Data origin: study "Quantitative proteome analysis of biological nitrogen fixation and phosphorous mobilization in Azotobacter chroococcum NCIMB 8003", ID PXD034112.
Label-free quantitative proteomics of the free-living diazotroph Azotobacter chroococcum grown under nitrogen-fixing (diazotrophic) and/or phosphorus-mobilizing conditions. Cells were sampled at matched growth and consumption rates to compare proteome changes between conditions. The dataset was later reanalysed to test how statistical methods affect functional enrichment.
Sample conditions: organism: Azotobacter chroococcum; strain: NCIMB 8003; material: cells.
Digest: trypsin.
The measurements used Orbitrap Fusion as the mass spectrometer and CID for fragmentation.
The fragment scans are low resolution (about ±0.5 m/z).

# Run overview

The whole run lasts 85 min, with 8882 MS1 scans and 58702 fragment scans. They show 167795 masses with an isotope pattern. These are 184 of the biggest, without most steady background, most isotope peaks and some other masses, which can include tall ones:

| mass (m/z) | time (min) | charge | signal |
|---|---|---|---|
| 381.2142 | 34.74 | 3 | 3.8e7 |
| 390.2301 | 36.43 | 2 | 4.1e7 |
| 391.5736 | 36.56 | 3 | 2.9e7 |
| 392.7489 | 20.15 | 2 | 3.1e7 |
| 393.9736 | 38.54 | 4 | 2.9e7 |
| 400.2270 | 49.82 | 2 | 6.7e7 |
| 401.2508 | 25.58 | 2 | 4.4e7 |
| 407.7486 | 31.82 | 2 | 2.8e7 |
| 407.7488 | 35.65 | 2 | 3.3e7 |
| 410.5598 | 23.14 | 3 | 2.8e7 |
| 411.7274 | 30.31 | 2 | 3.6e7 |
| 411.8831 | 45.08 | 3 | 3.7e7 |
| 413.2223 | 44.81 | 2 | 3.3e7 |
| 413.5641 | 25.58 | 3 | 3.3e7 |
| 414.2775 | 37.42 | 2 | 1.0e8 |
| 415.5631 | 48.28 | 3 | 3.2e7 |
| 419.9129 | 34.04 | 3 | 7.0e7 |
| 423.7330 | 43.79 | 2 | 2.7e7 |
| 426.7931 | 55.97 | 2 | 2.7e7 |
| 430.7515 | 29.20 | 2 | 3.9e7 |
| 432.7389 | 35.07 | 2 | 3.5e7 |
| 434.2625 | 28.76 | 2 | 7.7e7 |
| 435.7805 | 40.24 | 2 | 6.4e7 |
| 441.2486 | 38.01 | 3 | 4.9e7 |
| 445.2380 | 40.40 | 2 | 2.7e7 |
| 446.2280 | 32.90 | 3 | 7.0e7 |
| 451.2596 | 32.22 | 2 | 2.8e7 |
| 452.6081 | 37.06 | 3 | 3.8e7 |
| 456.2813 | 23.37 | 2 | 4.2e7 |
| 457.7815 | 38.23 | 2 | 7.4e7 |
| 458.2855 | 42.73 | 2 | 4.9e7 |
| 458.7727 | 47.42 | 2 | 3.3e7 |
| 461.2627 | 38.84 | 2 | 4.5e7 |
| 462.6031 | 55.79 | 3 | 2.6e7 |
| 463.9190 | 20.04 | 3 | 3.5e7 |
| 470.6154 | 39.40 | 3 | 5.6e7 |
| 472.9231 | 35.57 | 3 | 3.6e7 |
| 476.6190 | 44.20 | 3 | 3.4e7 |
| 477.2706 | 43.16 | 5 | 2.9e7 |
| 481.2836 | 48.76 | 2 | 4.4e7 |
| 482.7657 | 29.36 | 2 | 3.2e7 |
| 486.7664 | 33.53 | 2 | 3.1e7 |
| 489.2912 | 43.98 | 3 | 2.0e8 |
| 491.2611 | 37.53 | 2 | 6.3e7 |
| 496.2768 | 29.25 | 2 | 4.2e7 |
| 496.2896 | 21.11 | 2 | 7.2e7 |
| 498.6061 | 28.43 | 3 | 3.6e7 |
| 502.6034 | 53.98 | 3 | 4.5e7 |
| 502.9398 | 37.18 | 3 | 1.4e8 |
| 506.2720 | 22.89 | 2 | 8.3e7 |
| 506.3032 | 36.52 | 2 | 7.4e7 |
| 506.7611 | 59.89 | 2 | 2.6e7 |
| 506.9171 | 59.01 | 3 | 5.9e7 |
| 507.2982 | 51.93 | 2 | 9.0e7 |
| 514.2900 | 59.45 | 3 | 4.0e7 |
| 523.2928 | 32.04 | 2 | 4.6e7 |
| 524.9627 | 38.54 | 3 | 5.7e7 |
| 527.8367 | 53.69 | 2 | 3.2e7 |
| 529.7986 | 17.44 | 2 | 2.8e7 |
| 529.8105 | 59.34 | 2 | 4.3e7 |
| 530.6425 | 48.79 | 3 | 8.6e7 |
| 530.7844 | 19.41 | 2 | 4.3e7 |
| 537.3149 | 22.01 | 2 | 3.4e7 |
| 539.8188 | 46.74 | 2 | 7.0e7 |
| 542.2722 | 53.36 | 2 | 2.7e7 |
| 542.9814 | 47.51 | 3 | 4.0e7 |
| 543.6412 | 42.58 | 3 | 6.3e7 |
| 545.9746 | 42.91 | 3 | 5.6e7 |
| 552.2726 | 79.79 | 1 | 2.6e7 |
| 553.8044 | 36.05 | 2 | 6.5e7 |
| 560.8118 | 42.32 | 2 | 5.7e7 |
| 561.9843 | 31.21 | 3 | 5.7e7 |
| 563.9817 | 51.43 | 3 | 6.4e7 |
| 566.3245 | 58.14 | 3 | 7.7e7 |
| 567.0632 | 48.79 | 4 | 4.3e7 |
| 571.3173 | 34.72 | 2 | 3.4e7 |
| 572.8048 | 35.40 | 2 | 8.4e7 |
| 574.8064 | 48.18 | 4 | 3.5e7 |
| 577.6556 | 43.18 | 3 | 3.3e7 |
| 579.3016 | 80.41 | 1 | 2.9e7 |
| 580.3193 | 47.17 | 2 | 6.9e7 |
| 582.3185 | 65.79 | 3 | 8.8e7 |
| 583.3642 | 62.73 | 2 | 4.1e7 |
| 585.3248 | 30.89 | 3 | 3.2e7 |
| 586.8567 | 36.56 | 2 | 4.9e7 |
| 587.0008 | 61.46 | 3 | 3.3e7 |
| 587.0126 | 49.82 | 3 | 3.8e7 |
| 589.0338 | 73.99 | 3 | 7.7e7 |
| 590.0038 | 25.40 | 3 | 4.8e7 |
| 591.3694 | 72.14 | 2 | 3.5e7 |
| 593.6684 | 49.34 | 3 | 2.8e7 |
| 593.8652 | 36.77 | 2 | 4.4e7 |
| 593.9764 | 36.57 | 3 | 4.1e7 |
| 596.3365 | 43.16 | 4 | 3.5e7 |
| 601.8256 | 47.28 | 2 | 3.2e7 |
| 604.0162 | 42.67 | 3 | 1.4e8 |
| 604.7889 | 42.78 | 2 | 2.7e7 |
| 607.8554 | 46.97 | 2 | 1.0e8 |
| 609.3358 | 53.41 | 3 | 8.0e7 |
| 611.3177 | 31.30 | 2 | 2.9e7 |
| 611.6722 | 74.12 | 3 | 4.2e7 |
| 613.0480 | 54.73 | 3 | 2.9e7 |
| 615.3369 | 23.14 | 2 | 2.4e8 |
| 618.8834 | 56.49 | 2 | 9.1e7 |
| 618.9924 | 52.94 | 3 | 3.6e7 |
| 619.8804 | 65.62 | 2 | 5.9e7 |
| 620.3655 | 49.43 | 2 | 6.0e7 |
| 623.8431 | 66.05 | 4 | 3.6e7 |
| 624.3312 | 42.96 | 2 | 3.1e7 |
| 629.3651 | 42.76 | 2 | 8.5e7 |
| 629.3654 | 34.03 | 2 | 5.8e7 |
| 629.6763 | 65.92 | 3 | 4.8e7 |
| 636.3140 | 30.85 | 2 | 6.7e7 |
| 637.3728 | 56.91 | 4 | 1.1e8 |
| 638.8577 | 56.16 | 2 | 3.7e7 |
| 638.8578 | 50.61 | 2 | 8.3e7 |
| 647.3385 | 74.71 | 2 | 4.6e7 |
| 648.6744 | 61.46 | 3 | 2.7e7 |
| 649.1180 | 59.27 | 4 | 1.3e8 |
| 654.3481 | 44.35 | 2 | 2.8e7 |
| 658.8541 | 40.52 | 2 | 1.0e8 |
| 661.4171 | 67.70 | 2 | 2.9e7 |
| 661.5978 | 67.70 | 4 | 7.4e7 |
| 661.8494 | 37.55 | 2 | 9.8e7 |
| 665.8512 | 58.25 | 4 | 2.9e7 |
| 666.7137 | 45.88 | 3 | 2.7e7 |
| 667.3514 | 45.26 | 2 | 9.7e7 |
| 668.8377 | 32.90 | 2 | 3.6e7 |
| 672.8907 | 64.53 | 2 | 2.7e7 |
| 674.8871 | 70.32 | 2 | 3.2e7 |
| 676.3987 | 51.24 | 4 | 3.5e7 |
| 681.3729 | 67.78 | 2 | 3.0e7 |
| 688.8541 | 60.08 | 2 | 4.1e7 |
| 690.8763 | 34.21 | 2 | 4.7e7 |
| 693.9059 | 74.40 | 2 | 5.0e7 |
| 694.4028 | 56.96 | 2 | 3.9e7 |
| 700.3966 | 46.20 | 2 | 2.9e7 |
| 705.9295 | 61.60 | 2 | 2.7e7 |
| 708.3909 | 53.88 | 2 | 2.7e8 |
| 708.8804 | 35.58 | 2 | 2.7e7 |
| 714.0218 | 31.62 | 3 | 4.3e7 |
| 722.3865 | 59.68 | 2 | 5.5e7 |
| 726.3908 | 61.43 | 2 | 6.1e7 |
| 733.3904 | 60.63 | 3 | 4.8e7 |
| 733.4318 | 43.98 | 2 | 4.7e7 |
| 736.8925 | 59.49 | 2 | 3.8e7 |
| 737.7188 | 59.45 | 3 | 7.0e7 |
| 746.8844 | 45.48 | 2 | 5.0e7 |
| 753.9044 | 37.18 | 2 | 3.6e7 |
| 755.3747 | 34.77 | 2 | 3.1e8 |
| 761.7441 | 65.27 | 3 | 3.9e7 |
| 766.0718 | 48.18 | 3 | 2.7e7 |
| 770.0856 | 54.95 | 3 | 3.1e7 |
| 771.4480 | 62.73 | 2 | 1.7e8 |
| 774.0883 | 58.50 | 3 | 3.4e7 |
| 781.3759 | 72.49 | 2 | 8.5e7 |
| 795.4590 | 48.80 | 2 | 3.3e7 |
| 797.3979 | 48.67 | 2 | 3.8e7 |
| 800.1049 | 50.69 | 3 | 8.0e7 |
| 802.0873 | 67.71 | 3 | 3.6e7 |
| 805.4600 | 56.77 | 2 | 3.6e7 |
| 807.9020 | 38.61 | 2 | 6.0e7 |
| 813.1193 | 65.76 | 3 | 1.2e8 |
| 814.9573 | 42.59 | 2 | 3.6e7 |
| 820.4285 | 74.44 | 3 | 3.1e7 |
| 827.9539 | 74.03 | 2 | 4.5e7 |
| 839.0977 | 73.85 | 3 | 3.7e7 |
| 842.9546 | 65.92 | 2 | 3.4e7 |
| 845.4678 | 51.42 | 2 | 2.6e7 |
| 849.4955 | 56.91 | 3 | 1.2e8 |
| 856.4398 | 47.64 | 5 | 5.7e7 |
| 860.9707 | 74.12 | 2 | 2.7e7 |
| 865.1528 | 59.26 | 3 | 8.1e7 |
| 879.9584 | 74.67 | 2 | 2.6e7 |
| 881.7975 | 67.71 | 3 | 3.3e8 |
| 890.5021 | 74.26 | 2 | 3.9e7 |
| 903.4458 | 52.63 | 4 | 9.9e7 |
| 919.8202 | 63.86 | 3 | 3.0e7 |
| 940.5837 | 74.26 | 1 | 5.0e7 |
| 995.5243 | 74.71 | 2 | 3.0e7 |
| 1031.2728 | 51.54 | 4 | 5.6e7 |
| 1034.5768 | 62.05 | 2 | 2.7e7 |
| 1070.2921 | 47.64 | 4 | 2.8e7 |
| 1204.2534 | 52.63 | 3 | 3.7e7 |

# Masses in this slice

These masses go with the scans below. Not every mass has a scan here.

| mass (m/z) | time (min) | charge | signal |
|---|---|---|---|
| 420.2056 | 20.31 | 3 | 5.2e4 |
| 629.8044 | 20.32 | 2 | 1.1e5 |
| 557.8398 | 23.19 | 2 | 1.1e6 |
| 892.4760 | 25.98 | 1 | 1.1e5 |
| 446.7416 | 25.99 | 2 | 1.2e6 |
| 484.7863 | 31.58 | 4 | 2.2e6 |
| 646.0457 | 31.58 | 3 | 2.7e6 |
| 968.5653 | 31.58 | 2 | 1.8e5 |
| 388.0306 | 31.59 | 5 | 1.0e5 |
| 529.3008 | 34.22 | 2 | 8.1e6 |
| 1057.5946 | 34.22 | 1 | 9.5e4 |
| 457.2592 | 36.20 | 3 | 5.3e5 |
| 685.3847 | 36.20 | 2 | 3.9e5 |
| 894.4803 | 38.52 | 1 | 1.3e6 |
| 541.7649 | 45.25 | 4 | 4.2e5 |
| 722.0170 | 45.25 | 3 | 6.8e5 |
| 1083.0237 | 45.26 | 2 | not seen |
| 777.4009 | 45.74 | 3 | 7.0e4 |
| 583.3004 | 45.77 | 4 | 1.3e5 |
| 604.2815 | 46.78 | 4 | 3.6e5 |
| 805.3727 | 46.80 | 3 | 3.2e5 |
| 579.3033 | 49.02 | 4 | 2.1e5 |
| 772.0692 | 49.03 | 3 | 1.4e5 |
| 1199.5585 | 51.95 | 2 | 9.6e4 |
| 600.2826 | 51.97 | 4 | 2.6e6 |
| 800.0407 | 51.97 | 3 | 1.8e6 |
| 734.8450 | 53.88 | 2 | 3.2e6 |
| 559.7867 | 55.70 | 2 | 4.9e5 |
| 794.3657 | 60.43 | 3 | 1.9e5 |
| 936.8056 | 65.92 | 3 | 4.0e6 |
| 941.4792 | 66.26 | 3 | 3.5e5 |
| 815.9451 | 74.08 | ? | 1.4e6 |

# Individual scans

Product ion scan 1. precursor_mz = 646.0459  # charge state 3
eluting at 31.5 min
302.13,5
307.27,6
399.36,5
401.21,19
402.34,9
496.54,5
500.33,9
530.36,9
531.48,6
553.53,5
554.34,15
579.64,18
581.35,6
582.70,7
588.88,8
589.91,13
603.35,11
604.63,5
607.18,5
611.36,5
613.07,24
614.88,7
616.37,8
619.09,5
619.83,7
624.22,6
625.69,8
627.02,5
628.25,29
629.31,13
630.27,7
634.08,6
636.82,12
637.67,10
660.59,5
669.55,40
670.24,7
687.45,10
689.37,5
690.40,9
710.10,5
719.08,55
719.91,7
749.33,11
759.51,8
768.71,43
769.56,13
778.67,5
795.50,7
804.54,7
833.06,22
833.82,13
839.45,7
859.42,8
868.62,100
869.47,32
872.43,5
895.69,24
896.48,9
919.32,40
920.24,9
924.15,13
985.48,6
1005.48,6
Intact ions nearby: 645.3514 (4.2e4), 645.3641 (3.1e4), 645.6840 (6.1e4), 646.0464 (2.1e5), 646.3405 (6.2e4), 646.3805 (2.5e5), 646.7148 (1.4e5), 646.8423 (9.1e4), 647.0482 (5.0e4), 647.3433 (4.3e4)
Matches:
#1 VTAEVVGQGRHDKVSIIK: 99%
Annotation:
b4	401.21
b5	500.33
y16^3	579.64
b6-H2O	581.35
y17^3	613.07
y12^2	669.55
y6	687.45
b13^2	689.37
y13^2	719.08
y14-H2O^2	759.51
y14^2	768.71
y15^2	833.06
y16^2	868.62
b17^2	895.69
y17^2	919.32

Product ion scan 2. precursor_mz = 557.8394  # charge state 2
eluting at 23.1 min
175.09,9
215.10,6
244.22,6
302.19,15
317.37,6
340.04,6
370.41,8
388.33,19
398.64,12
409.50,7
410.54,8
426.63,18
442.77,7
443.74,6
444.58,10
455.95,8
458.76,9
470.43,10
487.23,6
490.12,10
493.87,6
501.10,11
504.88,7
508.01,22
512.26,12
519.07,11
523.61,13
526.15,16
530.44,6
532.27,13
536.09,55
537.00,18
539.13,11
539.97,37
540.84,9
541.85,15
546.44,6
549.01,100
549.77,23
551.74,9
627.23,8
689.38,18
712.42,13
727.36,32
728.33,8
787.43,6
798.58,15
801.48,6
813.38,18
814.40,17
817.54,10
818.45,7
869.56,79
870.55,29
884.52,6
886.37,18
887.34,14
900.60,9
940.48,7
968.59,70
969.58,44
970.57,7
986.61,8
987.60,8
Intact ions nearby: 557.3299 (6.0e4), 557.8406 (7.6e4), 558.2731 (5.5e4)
Matches:
#1 TLVRQEAAVK: 90%
Annotation:
b2	215.10
y3	317.37
y4-H2O	370.41
y4	388.33
b4	470.43
precursor-H2O^2	549.01
b6	727.36
b6+i	728.33
b7	798.58
y7	801.48
b8	869.56
b8+i	870.55
y8	900.60
b9	968.59
b9+i	969.58

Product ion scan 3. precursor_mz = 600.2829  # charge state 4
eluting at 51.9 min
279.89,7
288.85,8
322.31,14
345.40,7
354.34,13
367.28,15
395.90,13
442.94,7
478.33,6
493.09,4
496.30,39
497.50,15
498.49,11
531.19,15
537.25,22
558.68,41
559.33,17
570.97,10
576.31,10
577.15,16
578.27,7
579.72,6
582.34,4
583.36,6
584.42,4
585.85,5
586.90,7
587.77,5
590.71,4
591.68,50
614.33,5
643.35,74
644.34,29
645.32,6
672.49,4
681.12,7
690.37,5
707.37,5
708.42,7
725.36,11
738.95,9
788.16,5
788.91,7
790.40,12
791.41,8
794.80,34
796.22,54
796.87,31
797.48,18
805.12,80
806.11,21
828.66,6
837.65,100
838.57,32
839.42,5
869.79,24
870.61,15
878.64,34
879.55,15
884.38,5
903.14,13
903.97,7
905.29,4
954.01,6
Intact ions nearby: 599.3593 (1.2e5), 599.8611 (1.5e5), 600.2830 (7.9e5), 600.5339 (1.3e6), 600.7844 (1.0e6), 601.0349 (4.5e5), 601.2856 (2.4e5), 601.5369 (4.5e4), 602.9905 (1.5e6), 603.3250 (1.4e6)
Matches:
#1 QQHVTMPARDVDDDFFEYGK: 99%
Annotation:
y5^2	322.31
y3	367.28
y6^2	395.90
y4-H2O	478.33
y4	496.30
b14^3	537.25
y14^3	558.68
b5-H2O	576.31
y5	643.35
y5+i	644.34
b6-H2O	707.37
b6-NH3	708.42
b6	725.36
y13^2	788.91
y6	790.40
y6+i	791.41
b14^2	805.12
y14^2	837.65
b15^2	878.64
y15^2	903.14

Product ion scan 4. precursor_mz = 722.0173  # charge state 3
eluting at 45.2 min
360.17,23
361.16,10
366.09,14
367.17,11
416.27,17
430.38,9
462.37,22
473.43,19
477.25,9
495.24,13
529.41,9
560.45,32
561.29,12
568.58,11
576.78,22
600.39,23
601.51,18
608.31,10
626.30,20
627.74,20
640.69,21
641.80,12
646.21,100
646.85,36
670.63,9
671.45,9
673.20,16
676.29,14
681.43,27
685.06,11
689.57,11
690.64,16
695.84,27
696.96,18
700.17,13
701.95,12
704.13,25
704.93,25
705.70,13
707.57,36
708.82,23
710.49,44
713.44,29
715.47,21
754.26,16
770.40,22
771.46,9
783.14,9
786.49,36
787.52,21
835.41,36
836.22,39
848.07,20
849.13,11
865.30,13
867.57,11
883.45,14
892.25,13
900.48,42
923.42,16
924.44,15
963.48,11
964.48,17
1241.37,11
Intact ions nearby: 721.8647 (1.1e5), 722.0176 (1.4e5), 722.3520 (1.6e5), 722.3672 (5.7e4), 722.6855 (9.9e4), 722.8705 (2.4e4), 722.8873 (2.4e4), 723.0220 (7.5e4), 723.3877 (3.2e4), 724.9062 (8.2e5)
Matches:
#1 LDHEMQEETQHADALLQR: 99%
Annotation:
b3	366.09
y3	416.27
b4-H2O	477.25
b4	495.24
y4	529.41
y10^2	576.78
y5	600.39
b5-H2O	608.31
b5	626.30
y16^3	646.21
y6	715.47
b6	754.26
b13^2	783.14
y7	786.49
y7+i	787.52
y14^2	835.41
b7-H2O	865.30
b7	883.45
y8	923.42
b10	1241.37

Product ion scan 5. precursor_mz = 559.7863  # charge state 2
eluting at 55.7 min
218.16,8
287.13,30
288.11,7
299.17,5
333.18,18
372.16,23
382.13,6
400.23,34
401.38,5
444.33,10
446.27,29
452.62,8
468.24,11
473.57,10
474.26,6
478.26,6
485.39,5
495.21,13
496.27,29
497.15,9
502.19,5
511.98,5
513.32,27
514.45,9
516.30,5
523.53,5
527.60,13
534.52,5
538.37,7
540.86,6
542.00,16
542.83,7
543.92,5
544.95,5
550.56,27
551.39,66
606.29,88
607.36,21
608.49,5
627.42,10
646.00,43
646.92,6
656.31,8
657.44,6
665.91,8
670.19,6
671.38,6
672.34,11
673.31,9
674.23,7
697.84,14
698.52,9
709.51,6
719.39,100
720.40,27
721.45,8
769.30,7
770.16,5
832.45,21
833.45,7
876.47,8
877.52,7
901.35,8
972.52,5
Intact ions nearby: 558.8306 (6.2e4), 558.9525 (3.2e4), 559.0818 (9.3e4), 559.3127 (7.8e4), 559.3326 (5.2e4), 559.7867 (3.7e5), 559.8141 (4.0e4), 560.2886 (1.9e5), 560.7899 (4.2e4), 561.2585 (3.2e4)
Matches:
#1 DGNLLC[Carbamidomethyl]LDAK: 99%
Annotation:
y2	218.16
b3	287.13
y3	333.18
a4	372.16
b4-H2O	382.13
b4	400.23
b4+i	401.38
y4	446.27
b5-H2O	495.21
b5-NH3	496.27
b5-NH3+i	497.15
b5	513.32
b5+i	514.45
y5	606.29
y5+i	607.36
b6-NH3	656.31
b6	673.31
y6	719.39
y6+i	720.40
b7-NH3	769.30
y7	832.45
y7+i	833.45
b8	901.35
b9	972.52

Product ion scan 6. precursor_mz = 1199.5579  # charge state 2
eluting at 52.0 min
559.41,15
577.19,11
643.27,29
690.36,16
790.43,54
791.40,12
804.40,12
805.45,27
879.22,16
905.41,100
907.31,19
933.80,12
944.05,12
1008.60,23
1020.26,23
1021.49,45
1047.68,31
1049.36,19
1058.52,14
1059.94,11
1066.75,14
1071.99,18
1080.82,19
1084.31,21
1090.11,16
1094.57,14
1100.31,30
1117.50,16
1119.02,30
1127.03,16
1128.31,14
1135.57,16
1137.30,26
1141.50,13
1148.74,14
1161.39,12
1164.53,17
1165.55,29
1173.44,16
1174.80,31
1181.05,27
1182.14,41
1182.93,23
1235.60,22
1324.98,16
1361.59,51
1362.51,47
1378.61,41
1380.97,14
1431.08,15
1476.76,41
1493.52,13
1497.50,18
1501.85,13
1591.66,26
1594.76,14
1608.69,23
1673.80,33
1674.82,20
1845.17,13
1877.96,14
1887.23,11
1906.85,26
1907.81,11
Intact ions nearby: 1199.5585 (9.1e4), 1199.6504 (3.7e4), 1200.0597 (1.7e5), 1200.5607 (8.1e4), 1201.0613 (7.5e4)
Matches:
#1 QQHVTMPARDVDDDFFEYGK: 90%
Annotation:
b5-NH3	577.19
y5	643.27
y6	790.43
y6+i	791.40
b7-H2O	804.40
b7-NH3	805.45
y7	905.41
a9	1021.49
y9-H2O or b19-H2O^2	1117.50
y9 or y19^2	1135.57
b10	1164.53
a11	1235.60
b12-NH3	1361.59
b12-NH3+i	1362.51
b12	1378.61
b13	1493.52
b14-NH3	1591.66
b14	1608.69
y14	1673.80
y14+i	1674.82

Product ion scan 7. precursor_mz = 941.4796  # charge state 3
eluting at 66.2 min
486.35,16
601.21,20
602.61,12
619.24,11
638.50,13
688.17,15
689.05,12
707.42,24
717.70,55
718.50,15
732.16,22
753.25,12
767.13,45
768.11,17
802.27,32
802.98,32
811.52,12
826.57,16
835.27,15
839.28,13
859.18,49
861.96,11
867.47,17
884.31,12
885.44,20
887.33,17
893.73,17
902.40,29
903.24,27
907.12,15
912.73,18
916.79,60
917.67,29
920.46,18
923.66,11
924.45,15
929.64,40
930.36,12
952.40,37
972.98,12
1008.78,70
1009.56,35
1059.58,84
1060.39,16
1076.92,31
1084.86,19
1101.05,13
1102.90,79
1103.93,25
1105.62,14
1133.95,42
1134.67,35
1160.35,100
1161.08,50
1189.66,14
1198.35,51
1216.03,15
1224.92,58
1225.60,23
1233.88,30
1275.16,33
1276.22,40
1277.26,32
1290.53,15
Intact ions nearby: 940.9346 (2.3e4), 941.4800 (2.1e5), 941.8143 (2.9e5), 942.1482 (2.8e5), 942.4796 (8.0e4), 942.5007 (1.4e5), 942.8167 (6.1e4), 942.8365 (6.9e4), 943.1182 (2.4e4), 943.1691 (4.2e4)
Matches:
#1 SGETEDSTIADLAVGTAAGQIKTGSLC[Carbamidomethyl]R[Methyl]: 50%
#2 SGETEDSTIADLAVGTAAGQIK[Methyl]TGSLC[Carbamidomethyl]R: 35%
These differ only in where the modification sits.
Annotation (top candidate):
b6-H2O	601.21
b6	619.24
y12^2	638.50
b7-H2O	688.17
y6	707.42
y14^2	717.70
y15^2	767.13
y16^2	802.27
y7	835.27
y17^2	859.18
y26^3	893.73
b9-H2O	902.40
y27^3	912.73
y18^2	916.79
b9	920.46
y19^2	952.40
y20^2	1008.78
y22^2	1102.90
y23^2	1160.35
y24^2	1224.92
y25^2	1275.16
b13	1290.53

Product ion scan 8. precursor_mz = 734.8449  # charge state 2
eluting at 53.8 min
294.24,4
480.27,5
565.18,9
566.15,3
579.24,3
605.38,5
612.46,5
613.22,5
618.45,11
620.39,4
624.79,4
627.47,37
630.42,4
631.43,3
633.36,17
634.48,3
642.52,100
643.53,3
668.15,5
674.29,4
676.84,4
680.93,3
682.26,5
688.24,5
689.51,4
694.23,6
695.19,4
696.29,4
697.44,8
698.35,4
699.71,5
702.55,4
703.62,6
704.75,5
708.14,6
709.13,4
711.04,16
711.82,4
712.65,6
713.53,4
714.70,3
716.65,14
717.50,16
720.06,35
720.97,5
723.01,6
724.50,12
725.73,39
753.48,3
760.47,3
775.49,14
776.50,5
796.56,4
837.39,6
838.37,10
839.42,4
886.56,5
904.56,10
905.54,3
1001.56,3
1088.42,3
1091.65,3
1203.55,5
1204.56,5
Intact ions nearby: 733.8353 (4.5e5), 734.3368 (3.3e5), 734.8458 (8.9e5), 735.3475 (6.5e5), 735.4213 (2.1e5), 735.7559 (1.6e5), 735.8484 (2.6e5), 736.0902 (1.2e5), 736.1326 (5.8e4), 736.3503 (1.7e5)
Matches: no reliable match

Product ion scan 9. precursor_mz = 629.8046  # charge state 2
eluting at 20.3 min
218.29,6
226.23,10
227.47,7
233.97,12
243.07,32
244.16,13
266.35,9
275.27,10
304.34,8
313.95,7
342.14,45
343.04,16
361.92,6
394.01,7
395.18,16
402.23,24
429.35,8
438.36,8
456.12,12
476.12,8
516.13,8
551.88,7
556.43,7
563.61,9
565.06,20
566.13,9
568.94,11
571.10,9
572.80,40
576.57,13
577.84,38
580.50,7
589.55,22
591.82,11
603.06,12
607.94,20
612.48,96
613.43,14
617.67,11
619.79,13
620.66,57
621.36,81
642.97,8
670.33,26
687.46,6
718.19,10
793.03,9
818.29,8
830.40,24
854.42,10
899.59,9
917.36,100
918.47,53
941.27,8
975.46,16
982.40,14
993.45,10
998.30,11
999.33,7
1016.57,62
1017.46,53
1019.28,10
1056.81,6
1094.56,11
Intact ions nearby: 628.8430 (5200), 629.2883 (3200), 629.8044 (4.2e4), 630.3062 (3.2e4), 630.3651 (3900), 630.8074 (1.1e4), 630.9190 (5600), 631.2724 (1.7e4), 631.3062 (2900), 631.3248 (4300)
Matches:
#1 NQVSC[Carbamidomethyl]GSIEHK: 99%
Annotation:
b2-NH3	226.23
b2	243.07
b3	342.14
y3-H2O	395.18
b4	429.35
b5-H2O	571.10
y10^2	572.80
precursor-H2O^2	620.66
y6	670.33
y7	830.40
y8	917.36
y8+i	918.47
b9	975.46
y9	1016.57
b10-H2O	1094.56

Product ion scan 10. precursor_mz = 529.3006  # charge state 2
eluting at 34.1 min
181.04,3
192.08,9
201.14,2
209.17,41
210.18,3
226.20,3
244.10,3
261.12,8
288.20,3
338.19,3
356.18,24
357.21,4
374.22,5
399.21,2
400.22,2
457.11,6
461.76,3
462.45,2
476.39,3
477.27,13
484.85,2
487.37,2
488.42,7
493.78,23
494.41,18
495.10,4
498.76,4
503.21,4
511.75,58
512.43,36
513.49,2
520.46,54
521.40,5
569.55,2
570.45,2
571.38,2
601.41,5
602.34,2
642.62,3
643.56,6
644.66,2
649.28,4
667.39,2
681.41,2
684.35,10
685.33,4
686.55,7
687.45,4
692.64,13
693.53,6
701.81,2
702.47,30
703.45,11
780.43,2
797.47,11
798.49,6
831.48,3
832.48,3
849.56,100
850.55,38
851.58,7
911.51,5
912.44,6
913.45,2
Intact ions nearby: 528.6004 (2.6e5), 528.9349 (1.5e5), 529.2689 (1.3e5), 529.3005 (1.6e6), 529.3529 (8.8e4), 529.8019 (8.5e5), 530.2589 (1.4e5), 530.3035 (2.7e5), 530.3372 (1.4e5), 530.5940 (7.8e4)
Matches:
#1 AHFTNILNK: 99%
Annotation:
a2	181.04
b2-NH3	192.08
b2	209.17
y2	261.12
b3-H2O	338.19
b3	356.18
y3	374.22
y4	487.37
y8^2	493.78
precursor-H2O^2	520.46
b5	571.38
y5	601.41
y5+i	602.34
b6	684.35
y6	702.47
y6+i	703.45
b7-NH3	780.43
b7	797.47
b7+i	798.49
y7-H2O	831.48
y7	849.56
y7+i	850.55
b8	911.51

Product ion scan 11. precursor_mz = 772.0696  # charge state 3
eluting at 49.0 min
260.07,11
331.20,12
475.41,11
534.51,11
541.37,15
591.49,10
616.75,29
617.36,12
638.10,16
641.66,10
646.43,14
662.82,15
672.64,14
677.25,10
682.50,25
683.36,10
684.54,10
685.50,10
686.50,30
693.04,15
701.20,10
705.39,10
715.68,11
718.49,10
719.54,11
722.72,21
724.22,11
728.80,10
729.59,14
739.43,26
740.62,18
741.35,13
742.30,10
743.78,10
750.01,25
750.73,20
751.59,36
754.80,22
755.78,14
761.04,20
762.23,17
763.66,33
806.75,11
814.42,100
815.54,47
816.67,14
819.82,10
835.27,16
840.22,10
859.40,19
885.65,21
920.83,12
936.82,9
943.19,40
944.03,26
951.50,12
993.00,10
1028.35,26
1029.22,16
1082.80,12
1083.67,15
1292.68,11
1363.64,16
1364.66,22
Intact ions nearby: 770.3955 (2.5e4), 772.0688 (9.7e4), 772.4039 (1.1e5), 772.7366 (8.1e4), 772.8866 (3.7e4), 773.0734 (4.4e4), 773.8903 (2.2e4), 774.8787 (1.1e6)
Matches:
#1 MQAVDTHGIEPLAHPLEATQR: 99%
Annotation:
b2	260.07
b3	331.20
y4	475.41
y11^2	616.75
b6	646.43
b13^2	682.50
b14^2	750.73
y7	814.42
y7+i	815.54
y15^2	835.27
b8	840.22
y16^2	885.65
b17^2	920.83
y17^2	943.19
y8	951.50
y18^2	993.00
y19^2	1028.35
b12	1292.68
b13	1363.64

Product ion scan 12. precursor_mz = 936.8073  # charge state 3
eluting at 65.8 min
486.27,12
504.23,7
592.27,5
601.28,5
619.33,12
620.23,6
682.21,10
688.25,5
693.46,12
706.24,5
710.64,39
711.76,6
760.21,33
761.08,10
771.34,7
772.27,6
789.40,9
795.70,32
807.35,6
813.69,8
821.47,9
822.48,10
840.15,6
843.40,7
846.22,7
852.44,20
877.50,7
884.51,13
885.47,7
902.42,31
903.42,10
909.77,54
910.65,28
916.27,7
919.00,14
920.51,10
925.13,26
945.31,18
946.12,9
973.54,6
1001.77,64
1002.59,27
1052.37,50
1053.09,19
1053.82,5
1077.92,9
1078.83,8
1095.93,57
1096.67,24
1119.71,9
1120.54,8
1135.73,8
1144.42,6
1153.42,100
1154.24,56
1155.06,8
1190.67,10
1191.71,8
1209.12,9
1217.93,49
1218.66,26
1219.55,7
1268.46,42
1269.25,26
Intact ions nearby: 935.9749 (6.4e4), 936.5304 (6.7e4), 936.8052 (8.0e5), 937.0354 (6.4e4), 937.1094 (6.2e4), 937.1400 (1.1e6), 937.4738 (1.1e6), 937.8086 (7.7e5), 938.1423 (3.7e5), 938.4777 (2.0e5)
Matches:
#1 SGETEDSTIADLAVGTAAGQIKTGSLC[Carbamidomethyl]R: 99%
Annotation:
b5-H2O	486.27
b5	504.23
y5	592.27
b6	619.33
b6+i	620.23
y13^2	682.21
b7-H2O	688.25
y6	693.46
b7	706.24
y14^2	710.64
y15^2	760.21
b8-H2O	789.40
y16^2	795.70
b8	807.35
y7	821.47
y17^2	852.44
b9-H2O	902.42
b9-H2O+i	903.42
y18^2	909.77
b9	920.51
y19^2	945.31
b10-H2O	973.54
y20^2	1001.77
y21^2	1052.37
y22^2	1095.93
y10	1119.71
y10+i	1120.54
y23^2	1153.42
y11	1190.67
y11+i	1191.71
y24^2	1217.93
y25^2	1268.46

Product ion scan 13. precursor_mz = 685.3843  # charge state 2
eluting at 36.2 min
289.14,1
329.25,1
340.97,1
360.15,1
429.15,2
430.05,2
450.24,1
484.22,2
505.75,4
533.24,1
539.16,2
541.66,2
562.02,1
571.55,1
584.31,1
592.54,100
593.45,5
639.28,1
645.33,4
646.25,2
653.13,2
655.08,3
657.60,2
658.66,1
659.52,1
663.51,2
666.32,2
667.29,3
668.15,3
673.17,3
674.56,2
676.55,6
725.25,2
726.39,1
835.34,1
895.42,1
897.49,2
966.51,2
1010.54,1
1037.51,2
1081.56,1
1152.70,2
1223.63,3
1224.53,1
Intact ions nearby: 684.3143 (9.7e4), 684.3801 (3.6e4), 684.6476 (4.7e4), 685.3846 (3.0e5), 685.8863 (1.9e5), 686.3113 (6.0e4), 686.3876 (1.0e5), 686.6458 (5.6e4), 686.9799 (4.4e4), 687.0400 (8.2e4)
Matches:
#1 ADPARVDTALAAAK: 99%
Annotation:
b10^2	505.75
y12^2	592.54
y7	645.33
y7+i	646.25
precursor-H2O^2	676.55
b7	725.25
b7+i	726.39
b12	1152.70
b13	1223.63
b13+i	1224.53

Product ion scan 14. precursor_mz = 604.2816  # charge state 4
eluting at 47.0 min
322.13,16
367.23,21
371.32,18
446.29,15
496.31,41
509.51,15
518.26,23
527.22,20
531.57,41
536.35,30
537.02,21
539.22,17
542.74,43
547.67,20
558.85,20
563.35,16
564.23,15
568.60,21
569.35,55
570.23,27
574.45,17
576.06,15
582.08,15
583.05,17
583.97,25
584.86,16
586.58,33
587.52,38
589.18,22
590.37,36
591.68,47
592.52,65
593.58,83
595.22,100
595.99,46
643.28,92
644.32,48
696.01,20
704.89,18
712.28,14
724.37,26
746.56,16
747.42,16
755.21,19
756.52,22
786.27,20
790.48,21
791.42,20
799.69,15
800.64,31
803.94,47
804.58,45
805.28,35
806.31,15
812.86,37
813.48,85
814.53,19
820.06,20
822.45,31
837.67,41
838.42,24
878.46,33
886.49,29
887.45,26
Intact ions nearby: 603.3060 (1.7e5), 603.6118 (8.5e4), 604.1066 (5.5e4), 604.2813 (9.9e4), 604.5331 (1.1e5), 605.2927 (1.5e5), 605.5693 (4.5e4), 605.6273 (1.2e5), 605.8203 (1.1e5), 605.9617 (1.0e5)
Against scan 3, this peptide measures about 15.99 Da heavier. Shared peaks include that scan's y3, y4, y5, y6 and y14^2. Shifted by that mass, divided by the ion's charge: scan 3's b14^2 to 812.86, b15^2 to 886.49.
Matches:
#1 QQHVTM[Oxidation]PARDVDDDFFEYGK: 99%
Annotation:
y3	367.23
b6^2	371.32
y4	496.31
y5	643.28
y5+i	644.32
y6	790.48
b14^2	812.86
y14^2	837.67
b15^2	886.49

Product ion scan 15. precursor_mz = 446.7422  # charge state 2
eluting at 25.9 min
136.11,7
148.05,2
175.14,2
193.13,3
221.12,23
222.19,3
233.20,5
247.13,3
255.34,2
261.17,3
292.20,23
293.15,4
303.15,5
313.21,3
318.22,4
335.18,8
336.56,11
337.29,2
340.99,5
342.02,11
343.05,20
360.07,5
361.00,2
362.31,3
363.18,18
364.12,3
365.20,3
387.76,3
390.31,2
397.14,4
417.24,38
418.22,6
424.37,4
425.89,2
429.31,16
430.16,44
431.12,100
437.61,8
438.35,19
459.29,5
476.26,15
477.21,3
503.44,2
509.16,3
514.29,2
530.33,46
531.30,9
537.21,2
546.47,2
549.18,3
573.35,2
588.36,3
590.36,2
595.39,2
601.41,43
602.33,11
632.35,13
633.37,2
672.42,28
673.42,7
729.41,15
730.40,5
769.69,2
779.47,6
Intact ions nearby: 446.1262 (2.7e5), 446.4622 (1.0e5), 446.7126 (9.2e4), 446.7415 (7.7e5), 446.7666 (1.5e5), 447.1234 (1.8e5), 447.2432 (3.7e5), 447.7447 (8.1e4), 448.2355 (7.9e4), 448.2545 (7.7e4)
Matches:
#1 YGAALNQR: 99%
Annotation:
y1	175.14
a2	193.13
b2	221.12
b3	292.20
y2	303.15
a4	335.18
b4	363.18
b4+i	364.12
y3	417.24
y3+i	418.22
b5	476.26
b5+i	477.21
y4	530.33
y4+i	531.30
b6-NH3	573.35
b6	590.36
y5	601.41
y5+i	602.33
y6	672.42
y6+i	673.42
y7	729.41
y7+i	730.40

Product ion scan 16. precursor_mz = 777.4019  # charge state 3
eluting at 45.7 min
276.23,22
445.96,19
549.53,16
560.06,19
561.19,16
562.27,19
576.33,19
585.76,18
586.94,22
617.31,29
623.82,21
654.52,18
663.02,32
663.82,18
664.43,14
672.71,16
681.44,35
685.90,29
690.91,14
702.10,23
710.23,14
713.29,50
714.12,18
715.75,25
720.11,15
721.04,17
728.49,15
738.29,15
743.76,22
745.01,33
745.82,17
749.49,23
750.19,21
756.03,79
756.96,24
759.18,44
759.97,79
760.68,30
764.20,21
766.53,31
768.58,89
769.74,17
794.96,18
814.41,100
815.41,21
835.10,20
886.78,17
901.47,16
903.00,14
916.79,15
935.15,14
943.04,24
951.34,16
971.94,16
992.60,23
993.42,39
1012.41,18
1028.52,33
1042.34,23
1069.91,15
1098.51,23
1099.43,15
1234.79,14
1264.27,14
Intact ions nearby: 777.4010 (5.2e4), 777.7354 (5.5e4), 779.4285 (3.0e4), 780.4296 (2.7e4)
Relative to scan 11, the neutral mass is about 16.00 Da heavier. Shared peaks include that scan's y7, y15^2, y17^2, y18^2 and y19^2. Shifted by that mass, divided by the ion's charge: that scan's b2 to 276.23, b14^2 to 759.18.
Matches:
#1 M[Oxidation]QAVDTHGIEPLAHPLEATQR: 99%
Annotation:
b2	276.23
y11^2	617.31
y12^2	681.44
y19^3	685.90
y13^2	738.29
b14^2	759.18
y14^2	766.53
y7	814.41
y7+i	815.41
y15^2	835.10
y17^2	943.04
y8 or b9-H2O	951.34
y18^2	992.60
y19^2	1028.52
b10	1098.51
b10+i	1099.43

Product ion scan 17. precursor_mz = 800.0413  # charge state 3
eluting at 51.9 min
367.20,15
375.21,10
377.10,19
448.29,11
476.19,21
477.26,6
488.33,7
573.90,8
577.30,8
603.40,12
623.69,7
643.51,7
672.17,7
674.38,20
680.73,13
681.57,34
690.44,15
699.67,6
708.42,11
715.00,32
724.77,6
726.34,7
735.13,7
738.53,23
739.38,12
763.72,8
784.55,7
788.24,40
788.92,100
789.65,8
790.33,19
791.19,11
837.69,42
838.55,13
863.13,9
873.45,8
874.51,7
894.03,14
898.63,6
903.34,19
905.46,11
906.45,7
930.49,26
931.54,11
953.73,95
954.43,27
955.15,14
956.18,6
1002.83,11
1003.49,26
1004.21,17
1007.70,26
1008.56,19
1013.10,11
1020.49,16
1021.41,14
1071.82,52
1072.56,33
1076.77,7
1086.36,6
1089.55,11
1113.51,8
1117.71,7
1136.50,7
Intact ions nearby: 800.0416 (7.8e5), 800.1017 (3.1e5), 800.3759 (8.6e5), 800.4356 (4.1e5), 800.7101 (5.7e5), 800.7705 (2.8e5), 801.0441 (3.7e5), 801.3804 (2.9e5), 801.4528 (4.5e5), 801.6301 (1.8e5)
The same neutral mass as scan 3, in a different charge state and at about the same time. The peaks in common include scan 3's y3, y6, y13^2, y14^2 and y15^2.
Matches:
#1 QQHVTMPARDVDDDFFEYGK: 99%
Annotation:
y3	367.20
b3-NH3	377.10
b4-NH3	476.19
b4-NH3+i	477.26
b10-H2O^2	573.90
b5-NH3	577.30
y18^3	715.00
b13-H2O^2	738.53
y13^2	788.92
y6	790.33
y6+i	791.19
y14^2	837.69
y15^2	903.34
y7	905.46
y7+i	906.45
y16^2	953.73
y17^2	1002.83
y8	1020.49
y8+i	1021.41
y18^2	1071.82

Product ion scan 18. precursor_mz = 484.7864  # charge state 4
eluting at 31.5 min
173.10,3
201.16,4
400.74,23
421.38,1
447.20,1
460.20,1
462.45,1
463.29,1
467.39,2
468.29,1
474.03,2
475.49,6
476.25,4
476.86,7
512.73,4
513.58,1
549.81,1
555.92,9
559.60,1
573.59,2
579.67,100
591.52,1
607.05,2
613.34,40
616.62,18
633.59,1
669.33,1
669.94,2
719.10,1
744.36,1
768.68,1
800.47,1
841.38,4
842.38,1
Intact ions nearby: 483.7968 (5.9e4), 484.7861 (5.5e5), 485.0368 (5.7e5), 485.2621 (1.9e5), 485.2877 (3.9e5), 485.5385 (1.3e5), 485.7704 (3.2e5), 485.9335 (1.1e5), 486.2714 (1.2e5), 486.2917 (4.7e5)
Matches:
#1 VTAEVVGQGRHDKVSIIK: 99%
Annotation:
a2	173.10
b2	201.16
y14^3	512.73
y15^3	555.92
y16^3	579.67
y17^3	613.34
b12-H2O^2 or b12-NH3^2	616.62
b9	841.38
b9+i	842.38

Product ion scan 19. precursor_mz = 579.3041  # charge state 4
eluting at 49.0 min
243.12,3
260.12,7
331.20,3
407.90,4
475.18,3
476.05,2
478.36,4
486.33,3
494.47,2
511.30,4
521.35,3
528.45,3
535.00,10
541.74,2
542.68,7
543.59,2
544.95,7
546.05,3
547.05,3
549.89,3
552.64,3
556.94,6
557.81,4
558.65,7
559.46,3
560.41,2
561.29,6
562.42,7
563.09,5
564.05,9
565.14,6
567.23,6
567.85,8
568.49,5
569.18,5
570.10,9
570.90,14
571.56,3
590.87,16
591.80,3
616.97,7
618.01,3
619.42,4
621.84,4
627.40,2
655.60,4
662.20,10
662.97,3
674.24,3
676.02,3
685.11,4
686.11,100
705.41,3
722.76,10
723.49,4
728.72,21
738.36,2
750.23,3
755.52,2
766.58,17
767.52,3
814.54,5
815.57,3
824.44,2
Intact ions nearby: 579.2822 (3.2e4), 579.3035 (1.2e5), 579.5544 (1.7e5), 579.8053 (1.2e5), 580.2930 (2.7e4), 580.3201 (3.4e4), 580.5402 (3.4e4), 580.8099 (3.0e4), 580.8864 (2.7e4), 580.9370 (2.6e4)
Same neutral mass as scan 11, in a different charge state and at about the same time. Recurring here: scan 11's b2, b3, y4 and y7.
Matches:
#1 MQAVDTHGIEPLAHPLEATQR: 99%
Annotation:
b2	260.12
b3	331.20
y4	475.18
y18^3	662.20
y19^3	686.11
y20-H2O^3 or y20-NH3^3	722.76
y14^2	766.58
y7	814.54
y7+i	815.57

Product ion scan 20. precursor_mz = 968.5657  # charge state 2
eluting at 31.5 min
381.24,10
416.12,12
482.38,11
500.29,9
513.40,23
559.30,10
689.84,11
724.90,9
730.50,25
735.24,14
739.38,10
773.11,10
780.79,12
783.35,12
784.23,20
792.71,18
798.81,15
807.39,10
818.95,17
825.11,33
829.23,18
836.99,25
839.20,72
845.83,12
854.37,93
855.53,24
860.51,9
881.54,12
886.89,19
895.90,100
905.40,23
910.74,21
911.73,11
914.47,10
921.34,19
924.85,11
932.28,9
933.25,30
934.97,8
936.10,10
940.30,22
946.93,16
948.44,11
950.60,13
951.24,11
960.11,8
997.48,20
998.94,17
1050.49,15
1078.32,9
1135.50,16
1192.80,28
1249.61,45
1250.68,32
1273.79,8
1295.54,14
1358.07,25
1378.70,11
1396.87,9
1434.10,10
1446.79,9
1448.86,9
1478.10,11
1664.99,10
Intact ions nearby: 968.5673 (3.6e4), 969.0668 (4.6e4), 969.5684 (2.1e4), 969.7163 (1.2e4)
Matches:
#1 VTAEVVGQGRHDKVSIIK: 98%
Annotation:
b5-H2O	482.38
b5	500.29
y5	559.30
b8	784.23
b16^2	839.20
b17^2	895.90
b10	997.48
b12	1249.61
b12+i	1250.68
y15	1664.99

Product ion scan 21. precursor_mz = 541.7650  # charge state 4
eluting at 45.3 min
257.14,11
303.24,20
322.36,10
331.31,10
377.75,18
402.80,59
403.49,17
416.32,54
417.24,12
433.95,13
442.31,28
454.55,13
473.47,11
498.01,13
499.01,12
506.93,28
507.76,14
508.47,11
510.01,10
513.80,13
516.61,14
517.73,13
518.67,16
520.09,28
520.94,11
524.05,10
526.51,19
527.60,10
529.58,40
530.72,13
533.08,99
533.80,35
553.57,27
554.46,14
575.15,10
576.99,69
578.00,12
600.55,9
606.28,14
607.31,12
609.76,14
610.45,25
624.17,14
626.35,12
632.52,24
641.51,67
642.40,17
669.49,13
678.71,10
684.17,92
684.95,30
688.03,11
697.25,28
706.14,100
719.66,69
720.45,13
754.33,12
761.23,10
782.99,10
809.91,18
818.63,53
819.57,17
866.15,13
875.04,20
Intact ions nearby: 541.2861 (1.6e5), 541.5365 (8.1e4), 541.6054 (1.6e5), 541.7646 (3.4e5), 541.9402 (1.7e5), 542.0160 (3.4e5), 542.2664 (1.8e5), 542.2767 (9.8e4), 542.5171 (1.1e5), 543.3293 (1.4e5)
Same neutral mass as scan 4, at another charge and at about the same time. Shared peaks include scan 4's b5, b6, b13^2, y3, y4 and y10^2.
Matches:
#1 LDHEMQEETQHADALLQR: 99%
Annotation:
y2	303.24
b6^2	377.75
y3	416.32
y3+i	417.24
b7^2	442.31
b8^2	506.93
y9^2	526.51
y4	529.58
y4+i	530.72
y10^2	576.99
y5 or y15^3	600.55
b5	626.35
y11^2	641.51
y12^2	706.14
b6	754.33
b13^2	782.99
b14^2	818.63
b15^2	875.04

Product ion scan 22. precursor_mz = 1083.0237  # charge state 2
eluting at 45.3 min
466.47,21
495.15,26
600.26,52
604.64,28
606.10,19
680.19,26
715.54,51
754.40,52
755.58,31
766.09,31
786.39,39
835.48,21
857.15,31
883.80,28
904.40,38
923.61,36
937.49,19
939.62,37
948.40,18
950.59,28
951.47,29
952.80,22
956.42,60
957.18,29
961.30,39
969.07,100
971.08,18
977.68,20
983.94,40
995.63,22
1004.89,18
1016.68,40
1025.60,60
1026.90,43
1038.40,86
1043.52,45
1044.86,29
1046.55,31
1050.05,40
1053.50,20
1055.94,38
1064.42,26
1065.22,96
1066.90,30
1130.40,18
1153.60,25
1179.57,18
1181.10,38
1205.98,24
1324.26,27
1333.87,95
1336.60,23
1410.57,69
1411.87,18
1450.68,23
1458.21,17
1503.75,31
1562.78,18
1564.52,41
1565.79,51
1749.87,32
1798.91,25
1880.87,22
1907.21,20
Matches:
#1 LDHEMQEETQHADALLQR selected as M+1: 90%
#2 LDHEMQEETQ[Deamidated]HADALLQR: 5%
Deamidation and a 13C precursor both add about 1 Da.
Annotation (top candidate):
b4	495.15
y5	600.26
y6	715.54
b6	754.40
b6+i	755.58
y7	786.39
y14^2	835.48
y8	923.61
y12	1410.57
b13	1564.52
y15	1798.91

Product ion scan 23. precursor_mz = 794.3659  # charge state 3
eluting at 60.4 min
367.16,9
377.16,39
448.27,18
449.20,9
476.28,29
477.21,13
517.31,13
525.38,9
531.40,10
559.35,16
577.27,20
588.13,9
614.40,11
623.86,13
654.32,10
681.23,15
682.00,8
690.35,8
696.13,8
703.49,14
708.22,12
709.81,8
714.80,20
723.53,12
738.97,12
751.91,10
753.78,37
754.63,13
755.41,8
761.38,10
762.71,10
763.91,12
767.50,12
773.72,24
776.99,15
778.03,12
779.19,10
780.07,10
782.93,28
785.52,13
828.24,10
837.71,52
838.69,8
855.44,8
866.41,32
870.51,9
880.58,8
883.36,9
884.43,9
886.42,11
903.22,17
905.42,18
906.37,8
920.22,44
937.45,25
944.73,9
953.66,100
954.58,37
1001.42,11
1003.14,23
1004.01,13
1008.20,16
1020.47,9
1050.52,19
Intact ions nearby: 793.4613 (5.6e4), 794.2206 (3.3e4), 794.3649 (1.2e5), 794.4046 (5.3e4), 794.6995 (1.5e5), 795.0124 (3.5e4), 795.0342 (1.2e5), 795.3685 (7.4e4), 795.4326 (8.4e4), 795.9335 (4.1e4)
Against scan 17, the neutral mass is about 17.03 Da lighter. The peaks in common include scan 17's y3, y7, y8, y14^2, y15^2, y16^2 and y17^2.
Matches:
#1 [Gln->pyro-Glu]-QQHVTMPARDVDDDFFEYGK: 90%
Annotation:
y3	367.16
b3	377.16
b4	476.28
b5	577.27
b11^2	623.86
b12^2	681.23
b6-H2O	690.35
b6	708.22
b13^2	738.97
y12^2	753.78
y14^2	837.71
y15^2	903.22
y7	905.42
y7+i	906.37
y16^2	953.66
y17^2	1003.14
b17^2	1008.20
y8	1020.47

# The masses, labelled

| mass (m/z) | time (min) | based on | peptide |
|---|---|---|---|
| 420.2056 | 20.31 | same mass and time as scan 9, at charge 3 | NQVSC[Carbamidomethyl]GSIEHK |
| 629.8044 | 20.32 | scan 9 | NQVSC[Carbamidomethyl]GSIEHK |
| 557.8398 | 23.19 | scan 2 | TLVRQEAAVK |
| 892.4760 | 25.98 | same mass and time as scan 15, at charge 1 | YGAALNQR |
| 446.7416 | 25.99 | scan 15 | YGAALNQR |
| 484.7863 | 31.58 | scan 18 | VTAEVVGQGRHDKVSIIK |
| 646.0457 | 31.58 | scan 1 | VTAEVVGQGRHDKVSIIK |
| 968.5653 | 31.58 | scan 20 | VTAEVVGQGRHDKVSIIK |
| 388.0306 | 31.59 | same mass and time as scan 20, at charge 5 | VTAEVVGQGRHDKVSIIK |
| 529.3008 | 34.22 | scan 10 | AHFTNILNK |
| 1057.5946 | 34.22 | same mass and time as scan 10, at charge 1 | AHFTNILNK |
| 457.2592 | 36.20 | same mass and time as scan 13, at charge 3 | ADPARVDTALAAAK |
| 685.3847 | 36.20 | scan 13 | ADPARVDTALAAAK |
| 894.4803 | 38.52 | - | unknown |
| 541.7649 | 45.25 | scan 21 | LDHEMQEETQHADALLQR |
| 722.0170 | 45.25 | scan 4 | LDHEMQEETQHADALLQR |
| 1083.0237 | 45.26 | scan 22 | LDHEMQEETQHADALLQR selected as M+1 |
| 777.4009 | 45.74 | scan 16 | M[Oxidation]QAVDTHGIEPLAHPLEATQR |
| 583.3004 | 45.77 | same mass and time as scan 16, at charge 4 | M[Oxidation]QAVDTHGIEPLAHPLEATQR |
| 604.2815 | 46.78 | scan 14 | QQHVTM[Oxidation]PARDVDDDFFEYGK |
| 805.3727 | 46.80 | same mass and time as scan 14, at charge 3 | QQHVTM[Oxidation]PARDVDDDFFEYGK |
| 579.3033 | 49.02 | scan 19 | MQAVDTHGIEPLAHPLEATQR |
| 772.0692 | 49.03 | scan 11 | MQAVDTHGIEPLAHPLEATQR |
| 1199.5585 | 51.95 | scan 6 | QQHVTMPARDVDDDFFEYGK |
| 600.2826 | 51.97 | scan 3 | QQHVTMPARDVDDDFFEYGK |
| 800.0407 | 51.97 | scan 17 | QQHVTMPARDVDDDFFEYGK |
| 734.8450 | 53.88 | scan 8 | unknown |
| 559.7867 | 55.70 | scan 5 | DGNLLC[Carbamidomethyl]LDAK |
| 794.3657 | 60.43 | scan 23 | [Gln->pyro-Glu]-QQHVTMPARDVDDDFFEYGK |
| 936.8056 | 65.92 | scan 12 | SGETEDSTIADLAVGTAAGQIKTGSLC[Carbamidomethyl]R |
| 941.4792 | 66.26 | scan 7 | SGETEDSTIADLAVGTAAGQIKTGSLC[Carbamidomethyl]R[Methyl] (site uncertain) |
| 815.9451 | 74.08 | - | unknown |